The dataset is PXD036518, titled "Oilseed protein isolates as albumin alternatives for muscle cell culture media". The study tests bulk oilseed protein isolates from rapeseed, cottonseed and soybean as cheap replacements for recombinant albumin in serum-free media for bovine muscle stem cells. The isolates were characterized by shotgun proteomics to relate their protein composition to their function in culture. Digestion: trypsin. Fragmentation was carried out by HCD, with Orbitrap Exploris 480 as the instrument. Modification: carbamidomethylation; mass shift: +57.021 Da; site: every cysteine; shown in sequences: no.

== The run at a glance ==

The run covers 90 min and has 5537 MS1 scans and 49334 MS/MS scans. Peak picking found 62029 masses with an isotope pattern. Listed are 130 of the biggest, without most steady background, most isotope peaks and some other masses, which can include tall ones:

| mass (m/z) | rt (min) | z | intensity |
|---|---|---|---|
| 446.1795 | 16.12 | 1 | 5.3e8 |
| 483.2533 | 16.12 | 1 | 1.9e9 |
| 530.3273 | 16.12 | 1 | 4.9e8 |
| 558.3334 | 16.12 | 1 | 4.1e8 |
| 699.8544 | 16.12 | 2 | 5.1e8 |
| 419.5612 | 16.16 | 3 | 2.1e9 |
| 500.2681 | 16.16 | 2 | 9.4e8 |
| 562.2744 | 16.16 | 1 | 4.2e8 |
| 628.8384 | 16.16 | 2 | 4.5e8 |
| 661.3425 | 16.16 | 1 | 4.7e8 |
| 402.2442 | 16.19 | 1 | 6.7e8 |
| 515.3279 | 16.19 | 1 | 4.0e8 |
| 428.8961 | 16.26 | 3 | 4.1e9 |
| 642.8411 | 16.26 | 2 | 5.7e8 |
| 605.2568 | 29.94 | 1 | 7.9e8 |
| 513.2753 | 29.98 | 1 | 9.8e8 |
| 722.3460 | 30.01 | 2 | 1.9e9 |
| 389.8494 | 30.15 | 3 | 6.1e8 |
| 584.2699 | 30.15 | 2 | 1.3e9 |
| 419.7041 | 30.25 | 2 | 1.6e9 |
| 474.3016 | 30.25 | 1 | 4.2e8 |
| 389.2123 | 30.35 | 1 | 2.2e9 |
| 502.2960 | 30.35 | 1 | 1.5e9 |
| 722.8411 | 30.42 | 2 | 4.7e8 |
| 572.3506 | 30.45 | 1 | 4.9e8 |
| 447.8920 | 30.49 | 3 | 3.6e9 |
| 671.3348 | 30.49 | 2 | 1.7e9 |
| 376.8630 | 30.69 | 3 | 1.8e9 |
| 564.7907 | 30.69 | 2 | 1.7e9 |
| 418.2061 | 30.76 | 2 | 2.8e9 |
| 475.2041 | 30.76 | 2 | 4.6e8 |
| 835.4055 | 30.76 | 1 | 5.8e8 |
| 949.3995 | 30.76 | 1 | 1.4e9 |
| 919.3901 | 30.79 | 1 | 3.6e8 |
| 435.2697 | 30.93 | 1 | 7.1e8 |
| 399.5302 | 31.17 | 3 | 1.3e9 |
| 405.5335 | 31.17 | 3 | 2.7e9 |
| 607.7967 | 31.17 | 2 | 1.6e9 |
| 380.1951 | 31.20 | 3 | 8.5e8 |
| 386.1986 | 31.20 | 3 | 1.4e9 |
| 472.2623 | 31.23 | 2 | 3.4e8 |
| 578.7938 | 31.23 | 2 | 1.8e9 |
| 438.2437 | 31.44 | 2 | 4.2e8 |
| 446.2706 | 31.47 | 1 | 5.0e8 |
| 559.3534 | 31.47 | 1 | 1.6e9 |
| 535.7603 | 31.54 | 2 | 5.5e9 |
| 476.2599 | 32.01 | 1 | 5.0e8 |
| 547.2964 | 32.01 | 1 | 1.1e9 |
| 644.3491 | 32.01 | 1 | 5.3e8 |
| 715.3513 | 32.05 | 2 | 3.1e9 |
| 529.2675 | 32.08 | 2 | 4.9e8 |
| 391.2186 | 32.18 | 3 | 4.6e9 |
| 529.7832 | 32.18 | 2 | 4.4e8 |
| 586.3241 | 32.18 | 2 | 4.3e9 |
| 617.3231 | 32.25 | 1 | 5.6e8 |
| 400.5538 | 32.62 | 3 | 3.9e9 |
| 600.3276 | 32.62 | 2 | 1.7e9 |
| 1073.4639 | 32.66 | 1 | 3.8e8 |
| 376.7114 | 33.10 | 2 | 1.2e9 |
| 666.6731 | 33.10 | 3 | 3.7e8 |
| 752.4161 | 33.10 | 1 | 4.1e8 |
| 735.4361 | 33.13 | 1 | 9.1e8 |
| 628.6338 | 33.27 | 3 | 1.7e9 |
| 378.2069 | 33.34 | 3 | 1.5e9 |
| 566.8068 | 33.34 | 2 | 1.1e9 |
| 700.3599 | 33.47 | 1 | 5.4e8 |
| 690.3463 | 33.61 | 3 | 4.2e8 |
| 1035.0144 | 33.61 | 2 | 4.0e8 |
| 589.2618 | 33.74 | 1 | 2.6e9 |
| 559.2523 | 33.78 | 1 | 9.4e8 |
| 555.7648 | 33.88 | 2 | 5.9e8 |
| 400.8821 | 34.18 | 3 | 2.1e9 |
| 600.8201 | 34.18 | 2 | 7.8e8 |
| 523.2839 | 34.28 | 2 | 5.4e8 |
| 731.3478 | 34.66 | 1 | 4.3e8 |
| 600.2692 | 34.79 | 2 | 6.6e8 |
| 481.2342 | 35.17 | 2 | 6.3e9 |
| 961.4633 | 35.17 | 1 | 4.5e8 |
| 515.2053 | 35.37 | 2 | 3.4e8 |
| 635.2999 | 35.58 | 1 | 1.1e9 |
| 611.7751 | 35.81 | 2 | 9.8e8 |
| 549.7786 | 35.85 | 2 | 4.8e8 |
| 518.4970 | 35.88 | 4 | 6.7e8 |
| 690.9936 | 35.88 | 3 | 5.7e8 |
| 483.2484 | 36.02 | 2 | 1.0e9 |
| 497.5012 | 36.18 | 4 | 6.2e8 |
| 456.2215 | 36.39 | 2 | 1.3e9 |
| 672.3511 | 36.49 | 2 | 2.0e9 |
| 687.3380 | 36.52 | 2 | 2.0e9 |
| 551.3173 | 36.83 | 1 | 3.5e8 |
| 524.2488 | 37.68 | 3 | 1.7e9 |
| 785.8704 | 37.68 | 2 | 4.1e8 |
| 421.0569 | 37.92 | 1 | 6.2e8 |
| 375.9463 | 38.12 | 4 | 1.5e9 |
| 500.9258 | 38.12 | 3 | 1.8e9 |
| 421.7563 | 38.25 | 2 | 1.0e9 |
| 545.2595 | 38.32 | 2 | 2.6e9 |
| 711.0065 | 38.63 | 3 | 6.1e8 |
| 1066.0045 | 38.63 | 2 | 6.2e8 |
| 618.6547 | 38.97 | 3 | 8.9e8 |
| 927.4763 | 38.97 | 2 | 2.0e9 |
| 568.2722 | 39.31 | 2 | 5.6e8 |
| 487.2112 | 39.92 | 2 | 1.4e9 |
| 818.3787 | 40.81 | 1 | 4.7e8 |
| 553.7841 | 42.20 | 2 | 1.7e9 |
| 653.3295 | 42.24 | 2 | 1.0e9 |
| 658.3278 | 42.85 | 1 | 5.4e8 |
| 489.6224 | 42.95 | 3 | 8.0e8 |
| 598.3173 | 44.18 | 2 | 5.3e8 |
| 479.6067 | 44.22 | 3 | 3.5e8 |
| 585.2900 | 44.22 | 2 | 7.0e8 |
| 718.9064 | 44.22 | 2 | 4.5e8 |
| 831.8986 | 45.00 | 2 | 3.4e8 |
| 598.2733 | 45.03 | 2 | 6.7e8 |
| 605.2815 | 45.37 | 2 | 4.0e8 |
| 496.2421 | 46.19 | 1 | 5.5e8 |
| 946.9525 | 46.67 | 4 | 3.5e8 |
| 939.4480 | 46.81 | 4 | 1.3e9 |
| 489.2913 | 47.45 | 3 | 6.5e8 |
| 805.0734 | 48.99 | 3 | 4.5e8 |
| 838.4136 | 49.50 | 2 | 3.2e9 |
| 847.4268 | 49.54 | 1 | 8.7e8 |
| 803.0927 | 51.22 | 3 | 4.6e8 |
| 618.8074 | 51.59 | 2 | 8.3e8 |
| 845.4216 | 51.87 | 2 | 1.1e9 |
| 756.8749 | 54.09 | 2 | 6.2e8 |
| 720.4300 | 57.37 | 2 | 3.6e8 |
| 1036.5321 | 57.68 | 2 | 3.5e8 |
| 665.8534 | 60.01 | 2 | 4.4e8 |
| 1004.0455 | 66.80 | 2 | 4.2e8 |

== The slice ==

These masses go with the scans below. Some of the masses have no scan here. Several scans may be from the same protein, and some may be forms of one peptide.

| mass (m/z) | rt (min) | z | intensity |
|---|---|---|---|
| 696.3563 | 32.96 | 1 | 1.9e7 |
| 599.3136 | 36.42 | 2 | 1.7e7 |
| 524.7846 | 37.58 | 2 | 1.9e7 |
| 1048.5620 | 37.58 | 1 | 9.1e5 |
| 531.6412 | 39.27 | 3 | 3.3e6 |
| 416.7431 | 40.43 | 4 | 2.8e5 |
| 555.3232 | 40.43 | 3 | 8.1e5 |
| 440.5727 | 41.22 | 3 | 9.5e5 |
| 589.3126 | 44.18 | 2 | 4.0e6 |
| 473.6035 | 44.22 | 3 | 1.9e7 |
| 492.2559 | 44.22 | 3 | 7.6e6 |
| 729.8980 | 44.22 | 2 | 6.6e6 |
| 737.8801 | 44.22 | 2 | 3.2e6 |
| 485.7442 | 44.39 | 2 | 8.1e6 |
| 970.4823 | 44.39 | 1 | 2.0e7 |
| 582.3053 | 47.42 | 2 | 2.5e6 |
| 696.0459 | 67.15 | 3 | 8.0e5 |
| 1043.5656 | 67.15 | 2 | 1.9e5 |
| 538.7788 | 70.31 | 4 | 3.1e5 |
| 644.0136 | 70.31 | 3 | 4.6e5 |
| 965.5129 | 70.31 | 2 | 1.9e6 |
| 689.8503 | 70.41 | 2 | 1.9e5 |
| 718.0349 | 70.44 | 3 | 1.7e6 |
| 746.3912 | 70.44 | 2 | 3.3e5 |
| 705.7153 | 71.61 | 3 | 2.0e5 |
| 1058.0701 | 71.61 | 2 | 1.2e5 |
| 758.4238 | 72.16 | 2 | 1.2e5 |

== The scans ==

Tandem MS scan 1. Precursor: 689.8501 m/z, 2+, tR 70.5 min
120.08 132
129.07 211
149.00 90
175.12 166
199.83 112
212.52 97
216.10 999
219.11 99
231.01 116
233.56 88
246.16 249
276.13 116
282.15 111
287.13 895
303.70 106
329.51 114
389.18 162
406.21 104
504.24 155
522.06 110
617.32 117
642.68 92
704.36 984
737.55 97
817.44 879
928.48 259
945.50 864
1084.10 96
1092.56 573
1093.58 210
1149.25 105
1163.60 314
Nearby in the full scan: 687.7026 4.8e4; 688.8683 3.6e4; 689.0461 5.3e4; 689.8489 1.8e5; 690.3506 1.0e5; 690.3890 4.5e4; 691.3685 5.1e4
Identified fragments: 175.12 is y1 +R; 246.16 is y2 +A; 504.24 is y4 +EE; 617.32 is y5 +L; 704.36 is y6 +S; 817.44 is y7 +I; 945.50 is y8 +Q; 1092.56 is y9 +F; 1163.60 is y10 +A; 216.10 is b2 +TN; 287.13 is b3 +A; 928.48 is y8-NH3; 219.11 is int(AF); 276.13 is int(FQ); 120.08 is imm. F
Best match: TNAFQISLEEAR, probability 99%
Source protein: Cruciferin CRU1 (CRU1, P33525)

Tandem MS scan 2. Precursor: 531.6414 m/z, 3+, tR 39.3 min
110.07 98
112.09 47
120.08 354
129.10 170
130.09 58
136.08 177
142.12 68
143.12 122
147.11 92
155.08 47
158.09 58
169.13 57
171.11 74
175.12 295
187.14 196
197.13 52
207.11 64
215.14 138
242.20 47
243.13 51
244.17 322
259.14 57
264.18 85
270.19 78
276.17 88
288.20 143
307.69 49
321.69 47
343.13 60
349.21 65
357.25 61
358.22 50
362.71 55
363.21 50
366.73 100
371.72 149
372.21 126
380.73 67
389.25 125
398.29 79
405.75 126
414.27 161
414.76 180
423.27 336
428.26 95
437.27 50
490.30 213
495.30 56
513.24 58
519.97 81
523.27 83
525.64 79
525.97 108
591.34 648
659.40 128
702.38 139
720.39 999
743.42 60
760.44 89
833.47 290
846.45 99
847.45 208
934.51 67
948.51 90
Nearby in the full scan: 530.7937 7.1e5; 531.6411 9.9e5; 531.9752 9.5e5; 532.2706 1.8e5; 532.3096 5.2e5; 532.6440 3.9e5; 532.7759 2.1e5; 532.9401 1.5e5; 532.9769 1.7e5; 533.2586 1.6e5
Identified fragments: 175.12 is y1 +R; 276.17 is y2 +T; 389.25 is y3 +L; 490.30 is y4 +T; 591.34 is y5 +T; 720.39 is y6 +E; 833.47 is y7 +L; 934.51 is y8 +T; 270.19 is b2 +RI; 398.29 is b3 +K; 659.40 is b5 +FN; 760.44 is b6 +T; 380.73 is b6 2+; 437.27 is b7 2+ +L; 158.09 is y1-NH3; 259.14 is y2-NH3; 702.38 is y6-H2O; 264.18 is b4-H2O 2+; 321.69 is b5-NH3 2+; 743.42 is b6-NH3; 371.72 is b6-H2O 2+; 372.21 is b6-NH3 2+; 428.26 is b7-H2O 2+; 242.20 is a2; 525.64 is precursor-H2O 3+; 525.97 is precursor-NH3 3+; 187.14 is int(TL-CO); 197.13 is int(TL-H2O); 215.14 is int(TL); 243.13 is int(LE); 112.09 is imm. R-NH3; 120.08 is imm. F
Best match: RIKFNTLETTLTR, probability 99%
Source protein: Cruciferin CRU1 (CRU1, P33525)

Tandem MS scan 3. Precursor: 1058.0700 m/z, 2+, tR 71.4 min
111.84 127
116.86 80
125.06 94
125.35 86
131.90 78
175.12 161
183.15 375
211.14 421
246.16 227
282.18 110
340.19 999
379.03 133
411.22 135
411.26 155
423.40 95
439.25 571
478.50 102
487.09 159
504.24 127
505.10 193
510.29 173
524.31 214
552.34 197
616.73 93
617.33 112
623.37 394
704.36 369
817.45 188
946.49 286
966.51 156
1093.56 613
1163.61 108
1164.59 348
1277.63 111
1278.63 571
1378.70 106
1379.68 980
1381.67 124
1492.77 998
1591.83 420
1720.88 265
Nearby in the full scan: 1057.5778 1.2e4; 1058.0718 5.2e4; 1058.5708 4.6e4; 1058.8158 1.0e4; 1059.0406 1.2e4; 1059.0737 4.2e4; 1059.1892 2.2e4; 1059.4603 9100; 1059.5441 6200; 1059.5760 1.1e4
Identified fragments: 175.12 is y1 +R; 246.16 is y2 +A; 504.24 is y4 +EE; 617.33 is y5 +L; 704.36 is y6 +S; 817.45 is y7 +I; 946.49 is y8 +Q[+0.9840]; 1093.56 is y9 +F; 1164.59 is y10 +A; 1278.63 is y11 +N; 1379.68 is y12 +T; 1492.77 is y13 +I; 1591.83 is y14 +V; 1720.88 is y15 +E; 282.18 is b3 +ALP; 524.31 is b5 +LE; 623.37 is b6 +V; 183.15 is int(LP-CO); 211.14 is int(LP); 340.19 is int(PLE); 439.25 is int(PLEV); 552.34 is int(PLEVI)
Best match: ALPLEVITNAFQ[+0.9840]ISLEEAR, probability 50%; or ALPLEVLTNAFQ[+0.9840]ISLEEAR, probability 50%
I/L variants: identical fragment masses.
Source protein: Cruciferin CRU1 (CRU1, P33525)

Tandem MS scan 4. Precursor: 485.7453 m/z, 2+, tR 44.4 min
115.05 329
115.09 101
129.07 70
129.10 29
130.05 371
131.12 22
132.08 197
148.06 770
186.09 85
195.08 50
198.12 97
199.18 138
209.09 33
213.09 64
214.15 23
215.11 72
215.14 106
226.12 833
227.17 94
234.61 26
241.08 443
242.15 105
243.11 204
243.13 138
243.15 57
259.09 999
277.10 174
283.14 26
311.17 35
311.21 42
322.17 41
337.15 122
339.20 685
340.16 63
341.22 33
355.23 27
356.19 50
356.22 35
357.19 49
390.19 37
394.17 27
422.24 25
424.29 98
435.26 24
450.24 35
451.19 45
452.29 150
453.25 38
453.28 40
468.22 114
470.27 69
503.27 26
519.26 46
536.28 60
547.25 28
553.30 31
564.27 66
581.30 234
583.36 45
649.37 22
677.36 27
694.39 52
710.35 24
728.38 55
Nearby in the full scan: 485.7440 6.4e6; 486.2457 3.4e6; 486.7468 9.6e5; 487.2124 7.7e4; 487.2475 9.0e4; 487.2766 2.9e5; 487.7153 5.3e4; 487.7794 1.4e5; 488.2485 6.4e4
Identified fragments: 148.06 is y1 +E; 277.10 is y2 +E; 390.19 is y3 +I; 503.27 is y4 +L; 728.38 is y6 +PQ; 115.05 is b2 +GG; 243.11 is b3 +Q; 340.16 is b4 +P; 468.22 is b5 +Q; 581.30 is b6 +L; 694.39 is b7 +I; 130.05 is y1-H2O; 259.09 is y2-H2O; 451.19 is b5-NH3; 564.27 is b6-NH3; 677.36 is b7-NH3; 215.11 is a3; 186.09 is int(GQ); 198.12 is int(QP-CO); 199.18 is int(LI-CO); 214.15 is int(QL-CO); 215.14 is int(IE-CO); 226.12 is int(QP); 227.17 is int(LI); 242.15 is int(QL); 243.13 is int(IE); 283.14 is int(GQP); 339.20 is int(PQL); 355.23 is int(QLI); 356.22 is int(LIE); 452.29 is int(PQLI)
Best match: GGQPQLIEE, probability 99%
Source protein: Cruciferin CRU1 (CRU1, P33525)

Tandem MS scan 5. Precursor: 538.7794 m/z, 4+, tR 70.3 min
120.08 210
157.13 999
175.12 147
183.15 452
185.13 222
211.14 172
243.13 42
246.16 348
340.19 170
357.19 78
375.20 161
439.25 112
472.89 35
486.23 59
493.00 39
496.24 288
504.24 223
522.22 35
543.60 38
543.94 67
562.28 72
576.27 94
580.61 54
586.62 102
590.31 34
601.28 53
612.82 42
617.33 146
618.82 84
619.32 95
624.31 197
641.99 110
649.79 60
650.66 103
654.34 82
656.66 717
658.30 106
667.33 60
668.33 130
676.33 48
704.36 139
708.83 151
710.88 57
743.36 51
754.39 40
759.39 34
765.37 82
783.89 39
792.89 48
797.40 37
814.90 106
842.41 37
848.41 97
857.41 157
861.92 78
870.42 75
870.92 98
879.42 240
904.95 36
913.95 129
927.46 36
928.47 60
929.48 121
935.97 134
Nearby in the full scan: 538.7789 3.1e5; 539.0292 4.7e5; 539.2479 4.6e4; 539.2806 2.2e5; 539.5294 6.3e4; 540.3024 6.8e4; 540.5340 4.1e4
Identified fragments: none
Best match: no reliable match

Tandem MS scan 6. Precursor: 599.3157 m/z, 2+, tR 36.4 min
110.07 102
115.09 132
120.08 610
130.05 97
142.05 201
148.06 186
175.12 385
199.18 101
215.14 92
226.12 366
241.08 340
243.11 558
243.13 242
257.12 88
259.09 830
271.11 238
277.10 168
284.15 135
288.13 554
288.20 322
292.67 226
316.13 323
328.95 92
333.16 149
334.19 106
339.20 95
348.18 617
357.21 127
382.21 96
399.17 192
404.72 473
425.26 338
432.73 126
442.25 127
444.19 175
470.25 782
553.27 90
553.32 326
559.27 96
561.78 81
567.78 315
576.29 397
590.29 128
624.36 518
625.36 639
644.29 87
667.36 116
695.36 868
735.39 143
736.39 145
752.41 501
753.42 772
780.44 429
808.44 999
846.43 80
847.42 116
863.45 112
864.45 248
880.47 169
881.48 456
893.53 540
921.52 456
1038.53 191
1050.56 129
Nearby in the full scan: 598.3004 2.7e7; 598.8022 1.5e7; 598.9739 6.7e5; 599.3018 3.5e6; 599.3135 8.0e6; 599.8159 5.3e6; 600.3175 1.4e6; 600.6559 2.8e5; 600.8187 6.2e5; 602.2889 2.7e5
Relative to scan 4, the neutral mass is about 227.14 Da heavier. Recurring here: that scan's y1 and y2. Shifted by that mass: that scan's b3 to 470.25 (b5 here), b5 to 695.36 (b7 here), b6 to 808.44 (b8 here), b7 to 921.52 (b9 here).
Identified fragments: 148.06 is y1 +E; 277.10 is y2 +E; 470.25 is b5; 284.15 is b6 2+ +P; 695.36 is b7 +Q; 348.18 is b7 2+; 808.44 is b8 +L; 404.72 is b8 2+; 921.52 is b9 +I; 1050.56 is b10 +E; 130.05 is y1-H2O; 259.09 is y2-H2O; 442.25 is a5; 667.36 is a7; 780.44 is a8; 893.53 is a9; 339.20 is int(PQL)
Best match: ARGGQPQLIEE, probability 99%
Source protein: Cruciferin CRU1 (CRU1, P33525)

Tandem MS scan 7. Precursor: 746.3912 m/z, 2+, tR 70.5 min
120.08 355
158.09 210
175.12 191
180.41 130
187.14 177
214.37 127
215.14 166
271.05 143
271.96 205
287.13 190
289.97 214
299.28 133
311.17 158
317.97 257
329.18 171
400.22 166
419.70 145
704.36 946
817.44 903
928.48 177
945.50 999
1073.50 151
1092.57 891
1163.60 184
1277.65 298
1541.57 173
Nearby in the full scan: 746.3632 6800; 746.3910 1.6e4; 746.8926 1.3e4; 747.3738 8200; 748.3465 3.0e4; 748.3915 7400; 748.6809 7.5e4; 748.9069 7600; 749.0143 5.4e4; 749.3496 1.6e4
Identified fragments: 175.12 is y1 +R; 704.36 is y6; 817.44 is y7 +I; 945.50 is y8 +Q; 1092.57 is y9 +F; 1163.60 is y10 +A; 1277.65 is y11 +N; 215.14 is b2 +IT; 329.18 is b3 +N; 400.22 is b4 +A; 158.09 is y1-NH3; 311.17 is b3-H2O; 187.14 is a2; 287.13 is int(TNA); 120.08 is imm. F
Best match: ITNAFQISLEEAR, probability 50%; or LTNAFQISLEEAR, probability 50%
I/L variants: identical fragment masses.
Source protein: Cruciferin CRU1 (CRU1, P33525)

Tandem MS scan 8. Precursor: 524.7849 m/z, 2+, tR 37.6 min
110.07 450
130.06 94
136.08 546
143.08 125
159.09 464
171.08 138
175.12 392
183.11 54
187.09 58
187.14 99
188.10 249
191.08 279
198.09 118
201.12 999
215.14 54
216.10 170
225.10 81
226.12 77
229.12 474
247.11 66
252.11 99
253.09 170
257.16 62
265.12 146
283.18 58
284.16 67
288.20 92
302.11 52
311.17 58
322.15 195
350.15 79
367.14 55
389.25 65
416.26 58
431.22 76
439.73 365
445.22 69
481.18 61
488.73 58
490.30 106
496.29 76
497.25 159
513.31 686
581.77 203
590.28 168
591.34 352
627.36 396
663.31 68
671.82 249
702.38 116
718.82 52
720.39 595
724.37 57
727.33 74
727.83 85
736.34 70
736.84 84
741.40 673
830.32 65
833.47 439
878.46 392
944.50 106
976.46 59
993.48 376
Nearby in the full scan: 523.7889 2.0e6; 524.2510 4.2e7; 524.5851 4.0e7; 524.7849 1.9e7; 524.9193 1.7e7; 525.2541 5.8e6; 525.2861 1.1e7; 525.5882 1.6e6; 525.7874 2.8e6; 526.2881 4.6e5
Relative to scan 2, the neutral mass is about 544.35 Da lighter. Shared peaks include scan 2's y1, y3, y4, y5, y6 and y7. Shifted by that mass: scan 2's b6 to 216.10 (b2 here).
Identified fragments: 175.12 is y1 +R; 389.25 is y3 +LT; 490.30 is y4 +T; 591.34 is y5 +T; 720.39 is y6 +E; 833.47 is y7 +L; 216.10 is b2 +NT; 702.38 is y6-H2O; 198.09 is b2-H2O; 311.17 is b3-H2O; 188.10 is a2
Best match: NTLETTLTR, probability 99%
Source protein: Cruciferin CRU1 (CRU1, P33525)

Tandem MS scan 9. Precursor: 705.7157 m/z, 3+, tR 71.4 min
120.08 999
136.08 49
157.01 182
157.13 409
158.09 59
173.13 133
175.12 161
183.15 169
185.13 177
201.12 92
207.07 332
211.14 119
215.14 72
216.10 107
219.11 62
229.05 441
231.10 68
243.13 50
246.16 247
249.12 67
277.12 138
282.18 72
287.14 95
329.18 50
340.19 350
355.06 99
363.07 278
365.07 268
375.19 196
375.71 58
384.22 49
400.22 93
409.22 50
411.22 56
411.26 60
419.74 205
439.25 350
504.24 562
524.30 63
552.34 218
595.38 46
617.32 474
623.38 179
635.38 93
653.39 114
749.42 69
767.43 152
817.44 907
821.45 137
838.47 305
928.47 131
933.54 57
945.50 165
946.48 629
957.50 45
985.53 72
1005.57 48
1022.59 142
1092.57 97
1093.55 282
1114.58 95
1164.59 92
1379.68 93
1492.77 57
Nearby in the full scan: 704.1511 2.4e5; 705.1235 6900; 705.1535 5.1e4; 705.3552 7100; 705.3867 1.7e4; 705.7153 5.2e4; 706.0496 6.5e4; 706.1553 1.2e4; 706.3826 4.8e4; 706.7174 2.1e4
Identified fragments: 175.12 is y1 +R; 246.16 is y2 +A; 375.19 is y3 +E; 504.24 is y4 +E; 617.32 is y5 +L; 817.44 is y7 +IS; 409.22 is y7 2+; 946.48 is y8 +Q[+0.9840]; 1093.55 is y9 +F; 1164.59 is y10 +A; 1379.68 is y12 +TN; 1492.77 is y13 +I; 185.13 is b2 +AL; 282.18 is b3 +P; 524.30 is b5 +LE; 623.38 is b6 +V; 1022.59 is b10; 158.09 is y1-NH3; 400.22 is y7-H2O 2+; 928.47 is y8-H2O; 957.50 is y17-NH3 2+; 933.54 is b9-H2O; 1005.57 is b10-NH3; 157.13 is a2; 595.38 is a6; 173.13 is int(IS-CO); 183.15 is int(LP-CO); 201.12 is int(IS); 211.14 is int(LP); 215.14 is int(IT); 216.10 is int(TN); 219.11 is int(AF); 243.13 is int(LE); 249.12 is int(FQ[+0.9840]-CO); 277.12 is int(FQ[+0.9840]); 287.14 is int(TNA); 329.18 is int(ITN); 340.19 is int(PLE); 439.25 is int(PLEV); 552.34 is int(PLEVI); 653.39 is int(PLEVIT); 120.08 is imm. F
Best match: ALPLEVITNAFQ[+0.9840]ISLEEAR, probability 50%; or ALPLEVLTNAFQ[+0.9840]ISLEEAR, probability 50%
I/L variants: identical fragment masses.
Source protein: Cruciferin CRU1 (CRU1, P33525)

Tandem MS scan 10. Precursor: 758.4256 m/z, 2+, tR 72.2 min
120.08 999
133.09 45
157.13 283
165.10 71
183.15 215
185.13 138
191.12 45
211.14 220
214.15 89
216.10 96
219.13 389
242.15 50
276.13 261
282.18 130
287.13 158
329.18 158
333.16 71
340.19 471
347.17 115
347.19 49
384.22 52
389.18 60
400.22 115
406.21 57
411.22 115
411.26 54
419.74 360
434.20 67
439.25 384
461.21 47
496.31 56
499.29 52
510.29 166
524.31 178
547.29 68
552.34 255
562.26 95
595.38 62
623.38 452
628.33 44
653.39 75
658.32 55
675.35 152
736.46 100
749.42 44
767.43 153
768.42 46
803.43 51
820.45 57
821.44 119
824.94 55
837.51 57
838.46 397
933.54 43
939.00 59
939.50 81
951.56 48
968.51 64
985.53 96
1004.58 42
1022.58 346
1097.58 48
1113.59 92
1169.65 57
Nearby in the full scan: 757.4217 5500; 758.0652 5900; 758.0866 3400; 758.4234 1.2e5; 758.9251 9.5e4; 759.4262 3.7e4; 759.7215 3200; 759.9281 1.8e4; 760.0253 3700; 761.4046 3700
Identified fragments: 219.13 is y2 +IS; 347.19 is y3 +Q; 185.13 is b2 +AL; 282.18 is b3 +P; 524.31 is b5 +LE; 623.38 is b6 +V; 736.46 is b7 +I; 837.51 is b8 +T; 951.56 is b9 +N; 1022.58 is b10 +A; 1169.65 is b11 +F; 329.18 is y3-H2O; 547.29 is y5-H2O; 933.54 is b9-H2O; 1004.58 is b10-H2O; 157.13 is a2; 496.31 is a5; 595.38 is a6; 749.42 is precursor-H2O 2+; 287.13 is int(TNA); 333.16 is int(NAF); 340.19 is int(PLE); 347.17 is int(AFQ); 400.22 is int(ITNA); 434.20 is int(TNAF); 439.25 is int(PLEV); 461.21 is int(NAFQ); 552.34 is int(PLEVI); 653.39 is int(PLEVIT); 120.08 is imm. F
Best match: ALPLEVITNAFQIS, probability 50%; or ALPLEVLTNAFQIS, probability 50%
I/L variants: identical fragment masses.
Source protein: Cruciferin CRU1 (CRU1, P33525)

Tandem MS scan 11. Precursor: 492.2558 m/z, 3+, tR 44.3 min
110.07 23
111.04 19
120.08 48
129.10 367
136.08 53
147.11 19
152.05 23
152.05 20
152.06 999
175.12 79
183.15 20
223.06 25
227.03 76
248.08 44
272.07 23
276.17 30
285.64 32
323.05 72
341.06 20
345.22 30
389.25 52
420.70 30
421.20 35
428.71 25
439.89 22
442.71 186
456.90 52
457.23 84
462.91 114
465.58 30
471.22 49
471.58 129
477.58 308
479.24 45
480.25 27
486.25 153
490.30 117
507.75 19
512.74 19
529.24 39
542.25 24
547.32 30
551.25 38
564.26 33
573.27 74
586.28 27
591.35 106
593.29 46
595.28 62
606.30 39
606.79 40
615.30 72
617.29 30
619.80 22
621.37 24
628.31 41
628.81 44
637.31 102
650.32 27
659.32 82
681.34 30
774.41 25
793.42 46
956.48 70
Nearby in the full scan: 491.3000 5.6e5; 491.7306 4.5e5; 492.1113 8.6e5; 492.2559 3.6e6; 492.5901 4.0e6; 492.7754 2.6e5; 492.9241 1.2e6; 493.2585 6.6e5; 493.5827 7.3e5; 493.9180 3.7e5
Against scan 2, this peptide measures about 118.16 Da lighter. The peaks in common include that scan's y1, y2, y4 and y5.
Identified fragments: 175.12 is y1 +R; 276.17 is y2 +T; 490.30 is y4 +TL; 591.35 is y5 +T; 617.29 is y10 2+; 681.34 is y11 2+ +K; 389.25 is b3 +IKF; 442.71 is b7 2+; 486.25 is precursor-H2O 3+; 120.08 is imm. F
Best match: IKFNTLETTLTR plus a calcium ion in place of two protons (+37.947 Da), site not determined, probability 90%
Source protein: Cruciferin CRU1 (CRU1, P33525)

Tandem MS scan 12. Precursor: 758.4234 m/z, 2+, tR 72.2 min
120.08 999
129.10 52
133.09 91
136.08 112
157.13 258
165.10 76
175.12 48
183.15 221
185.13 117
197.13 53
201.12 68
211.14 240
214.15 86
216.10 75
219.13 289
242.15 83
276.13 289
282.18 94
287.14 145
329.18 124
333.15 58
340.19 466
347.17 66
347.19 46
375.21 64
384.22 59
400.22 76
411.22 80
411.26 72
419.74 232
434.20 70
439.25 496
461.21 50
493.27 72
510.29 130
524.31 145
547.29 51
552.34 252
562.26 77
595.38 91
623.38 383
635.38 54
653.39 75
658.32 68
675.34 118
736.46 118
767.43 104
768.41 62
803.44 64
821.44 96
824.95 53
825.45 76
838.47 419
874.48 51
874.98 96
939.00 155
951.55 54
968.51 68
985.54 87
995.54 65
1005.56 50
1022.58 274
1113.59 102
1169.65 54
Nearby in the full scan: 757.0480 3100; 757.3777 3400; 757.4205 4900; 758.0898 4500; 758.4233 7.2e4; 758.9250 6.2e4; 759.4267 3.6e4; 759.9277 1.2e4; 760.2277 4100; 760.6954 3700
Identified fragments: 219.13 is y2 +IS; 347.19 is y3 +Q; 185.13 is b2 +AL; 282.18 is b3 +P; 524.31 is b5 +LE; 623.38 is b6 +V; 736.46 is b7 +I; 951.55 is b9 +TN; 1022.58 is b10 +A; 1169.65 is b11 +F; 201.12 is y2-H2O; 329.18 is y3-H2O; 547.29 is y5-H2O; 1005.56 is b10-NH3; 157.13 is a2; 595.38 is a6; 287.14 is int(TNA); 333.15 is int(NAF); 340.19 is int(PLE); 347.17 is int(AFQ); 400.22 is int(ITNA); 434.20 is int(TNAF); 439.25 is int(PLEV); 461.21 is int(NAFQ); 552.34 is int(PLEVI); 653.39 is int(PLEVIT); 120.08 is imm. F
Best match: ALPLEVITNAFQIS, probability 50%; or ALPLEVLTNAFQIS, probability 50%
I/L variants: identical fragment masses.
Source protein: Cruciferin CRU1 (CRU1, P33525)

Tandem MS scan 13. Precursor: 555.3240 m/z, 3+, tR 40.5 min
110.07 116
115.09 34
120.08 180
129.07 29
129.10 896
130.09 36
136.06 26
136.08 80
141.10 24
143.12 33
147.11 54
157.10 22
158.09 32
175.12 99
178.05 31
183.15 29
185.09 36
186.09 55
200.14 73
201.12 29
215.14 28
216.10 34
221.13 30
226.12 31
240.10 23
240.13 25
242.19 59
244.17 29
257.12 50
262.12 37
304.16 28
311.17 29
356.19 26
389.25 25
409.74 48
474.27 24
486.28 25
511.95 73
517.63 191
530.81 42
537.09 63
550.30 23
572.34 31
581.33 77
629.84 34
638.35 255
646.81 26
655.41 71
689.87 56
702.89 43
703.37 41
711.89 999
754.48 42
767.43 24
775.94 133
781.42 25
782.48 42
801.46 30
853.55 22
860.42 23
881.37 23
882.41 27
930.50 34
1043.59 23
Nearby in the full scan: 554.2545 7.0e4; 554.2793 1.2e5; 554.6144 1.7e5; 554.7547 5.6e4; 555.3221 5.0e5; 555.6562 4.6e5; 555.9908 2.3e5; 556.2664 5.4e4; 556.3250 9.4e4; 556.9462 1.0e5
Against scan 11, this peptide measures about 189.20 Da heavier. Shared peaks include scan 11's b3 and y1. Moved by the same mass, divided by the ion's charge: scan 11's y10 2+ to 711.89 (y12 2+ here), y11 2+ to 775.94 (y13 2+ here).
Identified fragments: 175.12 is y1 +R; 409.74 is y7 2+; 530.81 is y9 2+ +LE; 638.35 is y11 2+ +NT; 711.89 is y12 2+ +F; 775.94 is y13 2+ +K; 517.63 is y13 3+; 242.19 is b2 +IK; 389.25 is b3 +F; 474.27 is b8 2+; 581.33 is b10 2+ +TL; 158.09 is y1-NH3; 801.46 is y7-NH3; 1043.59 is y9-NH3; 629.84 is y11-NH3 2+; 702.89 is y12-H2O 2+; 703.37 is y12-NH3 2+; 767.43 is y13-NH3 2+; 486.28 is b4-NH3; 930.50 is b8-NH3; 215.14 is int(TL); 216.10 is int(NT); 262.12 is int(FN); 120.08 is imm. F
Best match: IKFNTLETTLTRAR, probability 90%
Source protein: Cruciferin CRU1 (CRU1, P33525)

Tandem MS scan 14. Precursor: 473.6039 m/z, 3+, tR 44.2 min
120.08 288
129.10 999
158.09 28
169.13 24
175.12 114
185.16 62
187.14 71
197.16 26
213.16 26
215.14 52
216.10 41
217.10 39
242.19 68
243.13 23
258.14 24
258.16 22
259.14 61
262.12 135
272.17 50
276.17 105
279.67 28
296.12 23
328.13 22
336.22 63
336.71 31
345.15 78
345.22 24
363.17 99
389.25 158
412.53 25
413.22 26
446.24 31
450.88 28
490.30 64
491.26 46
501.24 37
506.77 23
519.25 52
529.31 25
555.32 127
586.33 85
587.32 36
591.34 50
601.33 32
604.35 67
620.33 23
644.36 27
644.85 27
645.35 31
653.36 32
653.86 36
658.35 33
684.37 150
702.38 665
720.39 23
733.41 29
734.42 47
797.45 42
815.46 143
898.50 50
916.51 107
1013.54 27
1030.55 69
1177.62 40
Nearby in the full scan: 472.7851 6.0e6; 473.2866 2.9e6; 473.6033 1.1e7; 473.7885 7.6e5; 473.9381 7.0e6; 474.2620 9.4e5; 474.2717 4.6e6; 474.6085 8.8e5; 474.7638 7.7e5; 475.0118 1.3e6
Identified fragments: none
Best match: unassigned

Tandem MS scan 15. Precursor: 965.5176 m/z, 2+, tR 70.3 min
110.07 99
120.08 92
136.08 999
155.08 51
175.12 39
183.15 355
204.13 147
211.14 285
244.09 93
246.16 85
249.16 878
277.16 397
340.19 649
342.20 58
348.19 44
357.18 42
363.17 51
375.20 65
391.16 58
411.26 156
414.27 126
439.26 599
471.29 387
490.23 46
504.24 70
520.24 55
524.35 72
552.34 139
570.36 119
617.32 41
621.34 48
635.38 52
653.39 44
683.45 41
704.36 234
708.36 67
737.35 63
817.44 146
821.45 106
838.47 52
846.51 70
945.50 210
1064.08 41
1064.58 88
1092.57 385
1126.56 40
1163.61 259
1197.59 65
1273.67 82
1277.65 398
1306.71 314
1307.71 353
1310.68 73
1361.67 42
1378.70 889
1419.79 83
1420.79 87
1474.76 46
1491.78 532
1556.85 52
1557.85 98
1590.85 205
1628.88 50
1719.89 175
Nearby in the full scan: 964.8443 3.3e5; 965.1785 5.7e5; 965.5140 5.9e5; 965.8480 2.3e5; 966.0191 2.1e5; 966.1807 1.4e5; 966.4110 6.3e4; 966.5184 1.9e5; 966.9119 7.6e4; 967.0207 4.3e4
Identified fragments: 175.12 is y1 +R; 246.16 is y2 +A; 375.20 is y3 +E; 504.24 is y4 +E; 617.32 is y5 +L; 704.36 is y6 +S; 817.44 is y7 +I; 945.50 is y8 +Q; 1092.57 is y9 +F; 1163.61 is y10 +A; 1277.65 is y11 +N; 1378.70 is y12 +T; 1491.78 is y13 +I; 1590.85 is y14 +V; 1719.89 is y15 +E; 211.14 is b2 +PL; 340.19 is b3 +E; 439.26 is b4 +V; 552.34 is b5 +I; 653.39 is b6 +T; 838.47 is b8 +NA; 1361.67 is y12-NH3; 1474.76 is y13-NH3; 635.38 is b6-H2O; 183.15 is a2; 411.26 is a4; 524.35 is a5; 342.20 is int(LEV); 120.08 is imm. F
Best match: PLEVITNAFQISLEEAR, probability 50%; or PLEVLTNAFQISLEEAR, probability 50%
I/L variants: identical fragment masses.
Source protein: Cruciferin CRU1 (CRU1, P33525)

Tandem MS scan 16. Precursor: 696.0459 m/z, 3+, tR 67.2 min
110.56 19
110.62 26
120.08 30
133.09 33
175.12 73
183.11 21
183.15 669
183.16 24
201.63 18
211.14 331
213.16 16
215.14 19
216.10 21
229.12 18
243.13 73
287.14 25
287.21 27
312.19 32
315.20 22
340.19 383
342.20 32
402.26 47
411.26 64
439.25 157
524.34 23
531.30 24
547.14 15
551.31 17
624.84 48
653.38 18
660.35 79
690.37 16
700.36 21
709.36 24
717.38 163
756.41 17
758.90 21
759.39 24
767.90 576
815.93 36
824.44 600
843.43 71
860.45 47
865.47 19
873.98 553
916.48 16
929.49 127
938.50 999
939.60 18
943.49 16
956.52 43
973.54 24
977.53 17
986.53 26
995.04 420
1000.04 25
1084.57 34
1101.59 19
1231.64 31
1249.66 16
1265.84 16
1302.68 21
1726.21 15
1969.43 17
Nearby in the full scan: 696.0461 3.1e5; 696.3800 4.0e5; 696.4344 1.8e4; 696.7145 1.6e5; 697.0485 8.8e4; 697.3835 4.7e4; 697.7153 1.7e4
Identified fragments: 175.12 is y1 +R; 402.26 is y3 +AR; 201.63 is y3 2+; 531.30 is y4 +E; 860.45 is y7 +SLE; 973.54 is y8 +I; 1101.59 is y9 +Q; 551.31 is y9 2+; 624.84 is y10 2+ +F; 717.38 is y12 2+ +NA; 767.90 is y13 2+ +T; 824.44 is y14 2+ +I; 873.98 is y15 2+ +V; 938.50 is y16 2+ +E; 995.04 is y17 2+ +L; 211.14 is b2 +PL; 340.19 is b3 +E; 439.25 is b4 +V; 653.38 is b6 +IT; 956.52 is b17 2+; 756.41 is y6-NH3; 843.43 is y7-NH3; 1084.57 is y9-NH3; 1231.64 is y10-NH3; 1302.68 is y11-NH3; 758.90 is y13-H2O 2+; 759.39 is y13-NH3 2+; 815.93 is y14-NH3 2+; 865.47 is y15-NH3 2+; 929.49 is y16-H2O 2+; 986.53 is y17-NH3 2+; 183.15 is a2; 312.19 is a3; 411.26 is a4; 690.37 is precursor-NH3 3+; 213.16 is int(VI); 215.14 is int(IT); 216.10 is int(TN); 229.12 is int(EV); 243.13 is int(LE); 287.14 is int(TNA); 342.20 is int(LEV); 120.08 is imm. F
Best match: PLEVITNAFQISLEEARR, probability 50%; or PLEVLTNAFQISLEEARR, probability 50%
I/L variants: identical fragment masses.
Source protein: Cruciferin CRU1 (CRU1, P33525)

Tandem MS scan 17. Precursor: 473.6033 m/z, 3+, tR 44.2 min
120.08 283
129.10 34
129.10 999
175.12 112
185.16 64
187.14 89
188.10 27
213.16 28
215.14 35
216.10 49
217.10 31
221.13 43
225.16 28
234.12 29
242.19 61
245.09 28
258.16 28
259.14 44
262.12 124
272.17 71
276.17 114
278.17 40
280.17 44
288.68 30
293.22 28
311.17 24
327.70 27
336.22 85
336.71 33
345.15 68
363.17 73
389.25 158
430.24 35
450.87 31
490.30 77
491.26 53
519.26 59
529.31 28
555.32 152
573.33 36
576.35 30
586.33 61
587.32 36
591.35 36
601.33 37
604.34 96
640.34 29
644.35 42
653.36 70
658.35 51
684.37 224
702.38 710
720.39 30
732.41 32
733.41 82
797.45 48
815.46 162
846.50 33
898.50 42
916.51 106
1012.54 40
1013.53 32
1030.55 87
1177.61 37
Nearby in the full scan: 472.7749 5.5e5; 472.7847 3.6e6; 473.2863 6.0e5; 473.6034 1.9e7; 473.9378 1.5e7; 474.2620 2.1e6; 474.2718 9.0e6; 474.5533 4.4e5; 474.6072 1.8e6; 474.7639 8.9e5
Identified fragments: none
Best match: no reliable match

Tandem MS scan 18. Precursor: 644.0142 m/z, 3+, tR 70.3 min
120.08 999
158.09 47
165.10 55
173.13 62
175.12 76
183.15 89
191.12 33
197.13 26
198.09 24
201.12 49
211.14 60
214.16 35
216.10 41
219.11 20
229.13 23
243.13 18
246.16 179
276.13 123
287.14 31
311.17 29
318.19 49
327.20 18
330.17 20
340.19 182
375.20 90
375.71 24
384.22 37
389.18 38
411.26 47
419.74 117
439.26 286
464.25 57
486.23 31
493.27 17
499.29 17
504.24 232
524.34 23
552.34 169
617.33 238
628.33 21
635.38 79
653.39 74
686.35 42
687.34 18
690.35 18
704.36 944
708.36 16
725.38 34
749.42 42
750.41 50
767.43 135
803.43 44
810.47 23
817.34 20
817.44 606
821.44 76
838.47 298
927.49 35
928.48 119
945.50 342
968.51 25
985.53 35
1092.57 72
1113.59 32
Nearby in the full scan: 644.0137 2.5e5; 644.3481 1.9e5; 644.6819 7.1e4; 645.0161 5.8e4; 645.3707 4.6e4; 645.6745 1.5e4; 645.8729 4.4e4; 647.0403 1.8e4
Identified fragments: 175.12 is y1 +R; 246.16 is y2 +A; 375.20 is y3 +E; 504.24 is y4 +E; 617.33 is y5 +L; 704.36 is y6 +S; 817.44 is y7 +I; 945.50 is y8 +Q; 1092.57 is y9 +F; 211.14 is b2 +PL; 340.19 is b3 +E; 439.26 is b4 +V; 552.34 is b5 +I; 653.39 is b6 +T; 767.43 is b7 +N; 838.47 is b8 +A; 985.53 is b9 +F; 1113.59 is b10 +Q; 158.09 is y1-NH3; 229.13 is y2-NH3; 486.23 is y4-H2O; 686.35 is y6-H2O; 687.34 is y6-NH3; 927.49 is y8-H2O; 928.48 is y8-NH3; 464.25 is y8-H2O 2+; 635.38 is b6-H2O; 749.42 is b7-H2O; 750.41 is b7-NH3; 821.44 is b8-NH3; 968.51 is b9-NH3; 183.15 is a2; 411.26 is a4; 524.34 is a5; 810.47 is a8; 173.13 is int(IS-CO); 191.12 is int(AF-CO); 198.09 is int(TN-H2O); 201.12 is int(IS); 216.10 is int(TN); 219.11 is int(AF); 243.13 is int(LE); 276.13 is int(FQ); 287.14 is int(TNA); 330.17 is int(SLE); 120.08 is imm. F
Best match: PLEVITNAFQISLEEAR, probability 50%; or PLEVLTNAFQISLEEAR, probability 50%
I/L variants: identical fragment masses.
Source protein: Cruciferin CRU1 (CRU1, P33525)

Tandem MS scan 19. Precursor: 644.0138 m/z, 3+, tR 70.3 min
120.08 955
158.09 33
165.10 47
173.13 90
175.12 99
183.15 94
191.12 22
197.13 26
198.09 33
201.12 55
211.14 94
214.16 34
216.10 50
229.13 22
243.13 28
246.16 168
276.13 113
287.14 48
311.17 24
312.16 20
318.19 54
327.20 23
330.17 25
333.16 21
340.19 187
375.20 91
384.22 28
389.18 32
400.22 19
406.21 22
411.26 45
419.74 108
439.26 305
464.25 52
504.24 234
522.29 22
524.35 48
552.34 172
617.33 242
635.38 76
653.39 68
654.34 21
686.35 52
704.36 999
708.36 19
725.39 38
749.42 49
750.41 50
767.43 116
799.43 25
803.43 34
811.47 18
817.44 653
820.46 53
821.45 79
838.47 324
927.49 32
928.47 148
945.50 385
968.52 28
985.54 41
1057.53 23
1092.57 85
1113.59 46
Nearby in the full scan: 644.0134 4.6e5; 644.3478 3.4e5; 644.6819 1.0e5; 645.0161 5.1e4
Identified fragments: 175.12 is y1 +R; 246.16 is y2 +A; 375.20 is y3 +E; 504.24 is y4 +E; 617.33 is y5 +L; 704.36 is y6 +S; 817.44 is y7 +I; 945.50 is y8 +Q; 1092.57 is y9 +F; 211.14 is b2 +PL; 340.19 is b3 +E; 439.26 is b4 +V; 552.34 is b5 +I; 653.39 is b6 +T; 767.43 is b7 +N; 838.47 is b8 +A; 985.54 is b9 +F; 1113.59 is b10 +Q; 158.09 is y1-NH3; 229.13 is y2-NH3; 686.35 is y6-H2O; 799.43 is y7-H2O; 400.22 is y7-H2O 2+; 927.49 is y8-H2O; 928.47 is y8-NH3; 464.25 is y8-H2O 2+; 635.38 is b6-H2O; 749.42 is b7-H2O; 750.41 is b7-NH3; 820.46 is b8-H2O; 821.45 is b8-NH3; 968.52 is b9-NH3; 183.15 is a2; 411.26 is a4; 524.35 is a5; 173.13 is int(IS-CO); 198.09 is int(TN-H2O); 201.12 is int(IS); 216.10 is int(TN); 243.13 is int(LE); 276.13 is int(FQ); 287.14 is int(TNA); 312.16 is int(SLE-H2O); 330.17 is int(SLE); 333.16 is int(NAF); 120.08 is imm. F
Best match: PLEVITNAFQISLEEAR, probability 50%; or PLEVLTNAFQISLEEAR, probability 50%
I/L variants: identical fragment masses.
Source protein: Cruciferin CRU1 (CRU1, P33525)

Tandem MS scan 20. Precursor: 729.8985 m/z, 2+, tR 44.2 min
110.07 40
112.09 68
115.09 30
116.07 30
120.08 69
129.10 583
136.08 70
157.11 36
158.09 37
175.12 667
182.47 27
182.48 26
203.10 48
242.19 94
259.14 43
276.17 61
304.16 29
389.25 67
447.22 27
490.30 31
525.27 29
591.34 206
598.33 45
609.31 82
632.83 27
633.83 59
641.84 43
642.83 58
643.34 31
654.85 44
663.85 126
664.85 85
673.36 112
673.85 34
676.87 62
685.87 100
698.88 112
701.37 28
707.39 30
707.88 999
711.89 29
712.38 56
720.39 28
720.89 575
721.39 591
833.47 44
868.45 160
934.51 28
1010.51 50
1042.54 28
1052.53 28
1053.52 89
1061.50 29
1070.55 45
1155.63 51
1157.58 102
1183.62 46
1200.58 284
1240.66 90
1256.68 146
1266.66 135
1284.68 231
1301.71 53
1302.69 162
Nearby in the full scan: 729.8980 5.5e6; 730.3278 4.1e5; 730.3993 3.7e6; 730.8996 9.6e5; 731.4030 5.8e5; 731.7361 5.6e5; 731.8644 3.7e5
Identified fragments: none
Best match: unidentified

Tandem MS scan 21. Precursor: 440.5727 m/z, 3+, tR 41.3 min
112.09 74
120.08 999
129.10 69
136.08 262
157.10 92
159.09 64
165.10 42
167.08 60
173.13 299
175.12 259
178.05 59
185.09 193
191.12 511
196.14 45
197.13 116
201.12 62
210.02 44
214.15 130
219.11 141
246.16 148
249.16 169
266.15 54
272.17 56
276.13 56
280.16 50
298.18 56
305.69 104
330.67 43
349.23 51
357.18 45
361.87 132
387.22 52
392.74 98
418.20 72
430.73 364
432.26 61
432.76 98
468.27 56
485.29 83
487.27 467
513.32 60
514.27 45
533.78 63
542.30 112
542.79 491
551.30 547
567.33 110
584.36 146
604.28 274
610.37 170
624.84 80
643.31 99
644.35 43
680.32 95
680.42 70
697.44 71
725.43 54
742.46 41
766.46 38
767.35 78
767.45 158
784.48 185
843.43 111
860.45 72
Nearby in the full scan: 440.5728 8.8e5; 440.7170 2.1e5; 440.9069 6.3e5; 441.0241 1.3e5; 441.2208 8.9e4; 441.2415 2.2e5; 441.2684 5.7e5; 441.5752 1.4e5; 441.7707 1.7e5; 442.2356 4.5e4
Identified fragments: 175.12 is y1 +R; 266.15 is y4 2+ +EAR; 330.67 is y5 2+ +E; 387.22 is y6 2+ +L; 860.45 is y7 +S; 430.73 is y7 2+; 487.27 is y8 2+ +I; 551.30 is y9 2+ +Q; 624.84 is y10 2+ +F; 219.11 is b2 +AF; 514.27 is y4-NH3; 643.31 is y5-NH3; 843.43 is y7-NH3; 542.30 is y9-H2O 2+; 542.79 is y9-NH3 2+; 191.12 is a2; 173.13 is int(IS-CO); 201.12 is int(IS); 276.13 is int(FQ); 112.09 is imm. R-NH3; 120.08 is imm. F
Best match: AFQISLEEARR, probability 99%
Source protein: Cruciferin CRU1 (CRU1, P33525)

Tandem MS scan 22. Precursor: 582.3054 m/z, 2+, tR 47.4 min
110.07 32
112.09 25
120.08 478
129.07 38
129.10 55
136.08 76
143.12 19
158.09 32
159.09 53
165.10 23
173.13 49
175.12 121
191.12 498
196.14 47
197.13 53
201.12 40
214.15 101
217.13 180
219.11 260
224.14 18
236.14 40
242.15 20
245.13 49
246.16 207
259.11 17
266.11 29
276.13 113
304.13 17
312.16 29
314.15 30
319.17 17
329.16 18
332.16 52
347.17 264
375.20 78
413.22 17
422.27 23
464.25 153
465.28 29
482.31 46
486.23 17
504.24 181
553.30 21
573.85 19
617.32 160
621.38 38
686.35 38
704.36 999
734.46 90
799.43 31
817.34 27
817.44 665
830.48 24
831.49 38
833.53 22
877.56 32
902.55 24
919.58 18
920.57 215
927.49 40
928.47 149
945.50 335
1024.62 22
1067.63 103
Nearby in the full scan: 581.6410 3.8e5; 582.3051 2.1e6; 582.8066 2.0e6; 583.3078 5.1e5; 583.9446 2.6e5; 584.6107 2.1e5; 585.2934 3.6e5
Against scan 21, the neutral mass is about 156.10 Da lighter. Shared peaks include that scan's b2 and y1. Shifted by that mass: scan 21's y7 to 704.36 (y6 here).
Identified fragments: 175.12 is y1 +R; 246.16 is y2 +A; 375.20 is y3 +E; 504.24 is y4 +E; 617.32 is y5 +L; 704.36 is y6 +S; 817.44 is y7 +I; 945.50 is y8 +Q; 219.11 is b2 +AF; 347.17 is b3 +Q; 158.09 is y1-NH3; 486.23 is y4-H2O; 686.35 is y6-H2O; 799.43 is y7-H2O; 927.49 is y8-H2O; 928.47 is y8-NH3; 464.25 is y8-H2O 2+; 329.16 is b3-H2O; 191.12 is a2; 319.17 is a3; 173.13 is int(IS-CO); 201.12 is int(IS); 214.15 is int(QI-CO); 242.15 is int(QI); 276.13 is int(FQ); 112.09 is imm. R-NH3; 120.08 is imm. F
Best match: AFQISLEEAR, probability 99%
Source protein: Cruciferin CRU1 (CRU1, P33525)

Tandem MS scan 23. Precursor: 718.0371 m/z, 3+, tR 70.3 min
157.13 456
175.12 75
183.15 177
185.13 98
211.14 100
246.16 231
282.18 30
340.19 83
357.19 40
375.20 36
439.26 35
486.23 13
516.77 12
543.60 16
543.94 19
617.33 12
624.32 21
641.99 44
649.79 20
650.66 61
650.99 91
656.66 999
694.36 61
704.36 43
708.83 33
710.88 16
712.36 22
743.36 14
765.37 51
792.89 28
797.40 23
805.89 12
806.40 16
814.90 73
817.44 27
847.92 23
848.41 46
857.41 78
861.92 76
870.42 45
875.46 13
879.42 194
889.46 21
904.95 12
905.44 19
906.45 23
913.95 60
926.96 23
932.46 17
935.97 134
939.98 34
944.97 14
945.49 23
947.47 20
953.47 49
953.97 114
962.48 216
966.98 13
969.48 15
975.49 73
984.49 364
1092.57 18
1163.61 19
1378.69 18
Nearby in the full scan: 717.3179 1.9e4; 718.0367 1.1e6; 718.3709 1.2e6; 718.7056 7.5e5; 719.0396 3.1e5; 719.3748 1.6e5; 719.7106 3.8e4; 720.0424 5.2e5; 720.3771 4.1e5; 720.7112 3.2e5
Identified fragments: none
Best match: none found

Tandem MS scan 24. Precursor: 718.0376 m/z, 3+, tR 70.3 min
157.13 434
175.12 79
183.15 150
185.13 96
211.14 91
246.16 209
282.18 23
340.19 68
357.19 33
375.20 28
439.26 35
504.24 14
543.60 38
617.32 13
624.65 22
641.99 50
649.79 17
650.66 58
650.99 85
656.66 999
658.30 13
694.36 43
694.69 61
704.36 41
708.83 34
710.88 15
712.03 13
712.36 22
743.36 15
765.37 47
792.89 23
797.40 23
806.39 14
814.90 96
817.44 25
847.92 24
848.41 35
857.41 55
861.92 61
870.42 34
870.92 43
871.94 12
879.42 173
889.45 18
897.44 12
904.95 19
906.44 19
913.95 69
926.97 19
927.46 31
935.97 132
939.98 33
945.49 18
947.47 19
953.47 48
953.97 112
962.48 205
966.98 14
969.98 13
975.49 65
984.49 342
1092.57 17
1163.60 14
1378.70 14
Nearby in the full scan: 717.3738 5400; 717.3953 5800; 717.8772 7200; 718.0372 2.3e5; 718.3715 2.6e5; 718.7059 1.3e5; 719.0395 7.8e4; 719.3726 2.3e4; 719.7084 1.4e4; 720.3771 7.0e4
Identified fragments: none
Best match: unknown

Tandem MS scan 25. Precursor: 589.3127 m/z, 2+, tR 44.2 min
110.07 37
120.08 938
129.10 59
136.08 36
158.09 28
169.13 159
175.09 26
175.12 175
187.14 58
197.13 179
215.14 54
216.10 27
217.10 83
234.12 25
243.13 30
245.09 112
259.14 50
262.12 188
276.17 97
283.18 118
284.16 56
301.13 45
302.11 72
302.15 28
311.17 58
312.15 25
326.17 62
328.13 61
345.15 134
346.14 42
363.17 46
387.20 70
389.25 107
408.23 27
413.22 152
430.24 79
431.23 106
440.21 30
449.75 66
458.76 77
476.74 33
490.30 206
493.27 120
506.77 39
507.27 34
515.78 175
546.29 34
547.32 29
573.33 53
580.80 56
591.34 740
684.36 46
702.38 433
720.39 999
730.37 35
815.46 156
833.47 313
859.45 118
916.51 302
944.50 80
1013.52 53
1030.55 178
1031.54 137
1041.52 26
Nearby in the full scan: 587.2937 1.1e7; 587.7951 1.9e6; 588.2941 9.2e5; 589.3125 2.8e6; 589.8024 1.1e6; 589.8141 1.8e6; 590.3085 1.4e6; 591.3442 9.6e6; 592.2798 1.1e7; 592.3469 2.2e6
Against scan 8, the neutral mass is about 129.06 Da heavier. Recurring here: scan 8's y1, y3, y4 and y5.
Identified fragments: 175.12 is y1 +R; 276.17 is y2 +T; 389.25 is y3 +L; 490.30 is y4 +T; 591.34 is y5 +T; 702.38 is y6 +E[-18.0106]; 815.46 is y7 +L; 408.23 is y7 2+; 916.51 is y8 +T; 458.76 is y8 2+; 1030.55 is y9 +N; 515.78 is y9 2+; 262.12 is b2 +FN; 363.17 is b3 +T; 158.09 is y1-NH3; 259.14 is y2-NH3; 573.33 is y5-H2O; 684.36 is y6-H2O; 449.75 is y8-H2O 2+; 1013.52 is y9-NH3; 506.77 is y9-H2O 2+; 507.27 is y9-NH3 2+; 245.09 is b2-NH3; 345.15 is b3-H2O; 346.14 is b3-NH3; 234.12 is a2; 580.80 is precursor-NH3 2+; 187.14 is int(TL-CO); 197.13 is int(TL-H2O); 215.14 is int(TL); 216.10 is int(NT); 326.17 is int(TLE[-18.0106]); 440.21 is int(NTLE[-18.0106]); 120.08 is imm. F
Best match: FNTLE[-18.0106]TTLTR, probability 85%
Source protein: Cruciferin CRU1 (CRU1, P33525)

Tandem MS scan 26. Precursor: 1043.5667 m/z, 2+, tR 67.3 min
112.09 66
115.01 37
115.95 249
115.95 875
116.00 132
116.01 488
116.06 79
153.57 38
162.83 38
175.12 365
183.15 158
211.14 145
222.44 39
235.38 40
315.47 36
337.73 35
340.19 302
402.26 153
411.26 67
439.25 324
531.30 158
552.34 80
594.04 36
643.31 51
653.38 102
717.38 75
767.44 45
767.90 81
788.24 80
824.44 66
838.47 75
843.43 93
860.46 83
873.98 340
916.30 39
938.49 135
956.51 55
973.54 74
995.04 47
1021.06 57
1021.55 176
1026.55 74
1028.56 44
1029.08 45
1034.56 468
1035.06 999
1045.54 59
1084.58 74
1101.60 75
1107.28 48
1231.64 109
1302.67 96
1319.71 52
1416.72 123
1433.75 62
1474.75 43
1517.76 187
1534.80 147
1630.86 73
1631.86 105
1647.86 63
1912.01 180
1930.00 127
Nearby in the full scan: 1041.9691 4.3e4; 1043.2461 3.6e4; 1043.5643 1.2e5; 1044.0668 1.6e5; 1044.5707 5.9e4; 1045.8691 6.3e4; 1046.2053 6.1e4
Identified fragments: 175.12 is y1 +R; 402.26 is y3 +AR; 531.30 is y4 +E; 860.46 is y7 +SLE; 973.54 is y8 +I; 1101.60 is y9 +Q; 1319.71 is y11 +AF; 1433.75 is y12 +N; 717.38 is y12 2+; 1534.80 is y13 +T; 767.90 is y13 2+; 1647.86 is y14 +I; 824.44 is y14 2+; 873.98 is y15 2+ +V; 938.49 is y16 2+ +E; 995.04 is y17 2+ +L; 211.14 is b2 +PL; 340.19 is b3 +E; 439.25 is b4 +V; 552.34 is b5 +I; 653.38 is b6 +T; 767.44 is b7 +N; 838.47 is b8 +A; 1912.01 is b17; 956.51 is b17 2+; 643.31 is y5-NH3; 843.43 is y7-NH3; 1084.58 is y9-NH3; 1231.64 is y10-NH3; 1302.67 is y11-NH3; 1416.72 is y12-NH3; 1517.76 is y13-NH3; 1630.86 is y14-NH3; 183.15 is a2; 411.26 is a4; 1034.56 is precursor-H2O 2+; 1035.06 is precursor-NH3 2+; 112.09 is imm. R-NH3; 1631.86 is y14-NH3 isotope
Best match: PLEVITNAFQISLEEARR, probability 50%; or PLEVLTNAFQISLEEARR, probability 50%
I/L variants: identical fragment masses.
Source protein: Cruciferin CRU1 (CRU1, P33525)

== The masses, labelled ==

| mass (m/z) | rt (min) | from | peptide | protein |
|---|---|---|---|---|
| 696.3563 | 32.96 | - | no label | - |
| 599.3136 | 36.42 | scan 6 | ARGGQPQLIEE | CRU1 |
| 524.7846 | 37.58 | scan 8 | NTLETTLTR | CRU1 |
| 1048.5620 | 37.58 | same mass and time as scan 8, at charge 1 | NTLETTLTR | CRU1 |
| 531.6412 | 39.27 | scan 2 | RIKFNTLETTLTR | CRU1 |
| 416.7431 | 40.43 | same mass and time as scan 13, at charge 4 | IKFNTLETTLTRAR | CRU1 |
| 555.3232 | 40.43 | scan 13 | IKFNTLETTLTRAR | CRU1 |
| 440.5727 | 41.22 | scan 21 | AFQISLEEARR | CRU1 |
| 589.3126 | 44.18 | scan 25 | FNTLE[-18.0106]TTLTR | CRU1 |
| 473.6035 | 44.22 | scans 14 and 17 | no label | - |
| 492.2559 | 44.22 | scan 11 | IKFNTLETTLTR plus a calcium ion in place of two protons (+37.947 Da), site not determined | CRU1 |
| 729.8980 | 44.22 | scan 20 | no label | - |
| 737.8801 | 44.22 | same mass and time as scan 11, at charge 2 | IKFNTLETTLTR with a calcium ion in place of two protons (+37.947 Da); the site is not settled | CRU1 |
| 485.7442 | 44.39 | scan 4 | GGQPQLIEE | CRU1 |
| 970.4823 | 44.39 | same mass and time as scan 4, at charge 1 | GGQPQLIEE | CRU1 |
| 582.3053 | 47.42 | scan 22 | AFQISLEEAR | CRU1 |
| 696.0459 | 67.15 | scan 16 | PLEVITNAFQISLEEARR (I or L uncertain) | CRU1 |
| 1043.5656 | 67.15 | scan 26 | PLEVITNAFQISLEEARR (I or L uncertain) | CRU1 |
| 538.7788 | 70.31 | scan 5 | no label | - |
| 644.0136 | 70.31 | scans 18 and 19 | PLEVITNAFQISLEEAR (I or L uncertain) | CRU1 |
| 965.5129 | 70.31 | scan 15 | PLEVITNAFQISLEEAR (I or L uncertain) | CRU1 |
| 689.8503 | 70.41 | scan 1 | TNAFQISLEEAR | CRU1 |
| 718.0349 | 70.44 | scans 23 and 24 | no label | - |
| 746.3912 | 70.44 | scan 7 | ITNAFQISLEEAR (I or L uncertain) | CRU1 |
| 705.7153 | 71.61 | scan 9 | ALPLEVITNAFQ[+0.9840]ISLEEAR (I or L uncertain) | CRU1 |
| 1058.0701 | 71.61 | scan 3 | ALPLEVITNAFQ[+0.9840]ISLEEAR (I or L uncertain) | CRU1 |
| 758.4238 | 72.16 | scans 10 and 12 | ALPLEVITNAFQIS (I or L uncertain) | CRU1 |

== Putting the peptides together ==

- Scans 1, 2, 3, 4, 6, 7, 8, 9, 10, 11, 12, 13, 15, 16, 18, 19, 21, 22, 25 and 26: 15 peptides of Cruciferin CRU1 (CRU1, P33525). These scans cover residues 463-505 of its 509 residues.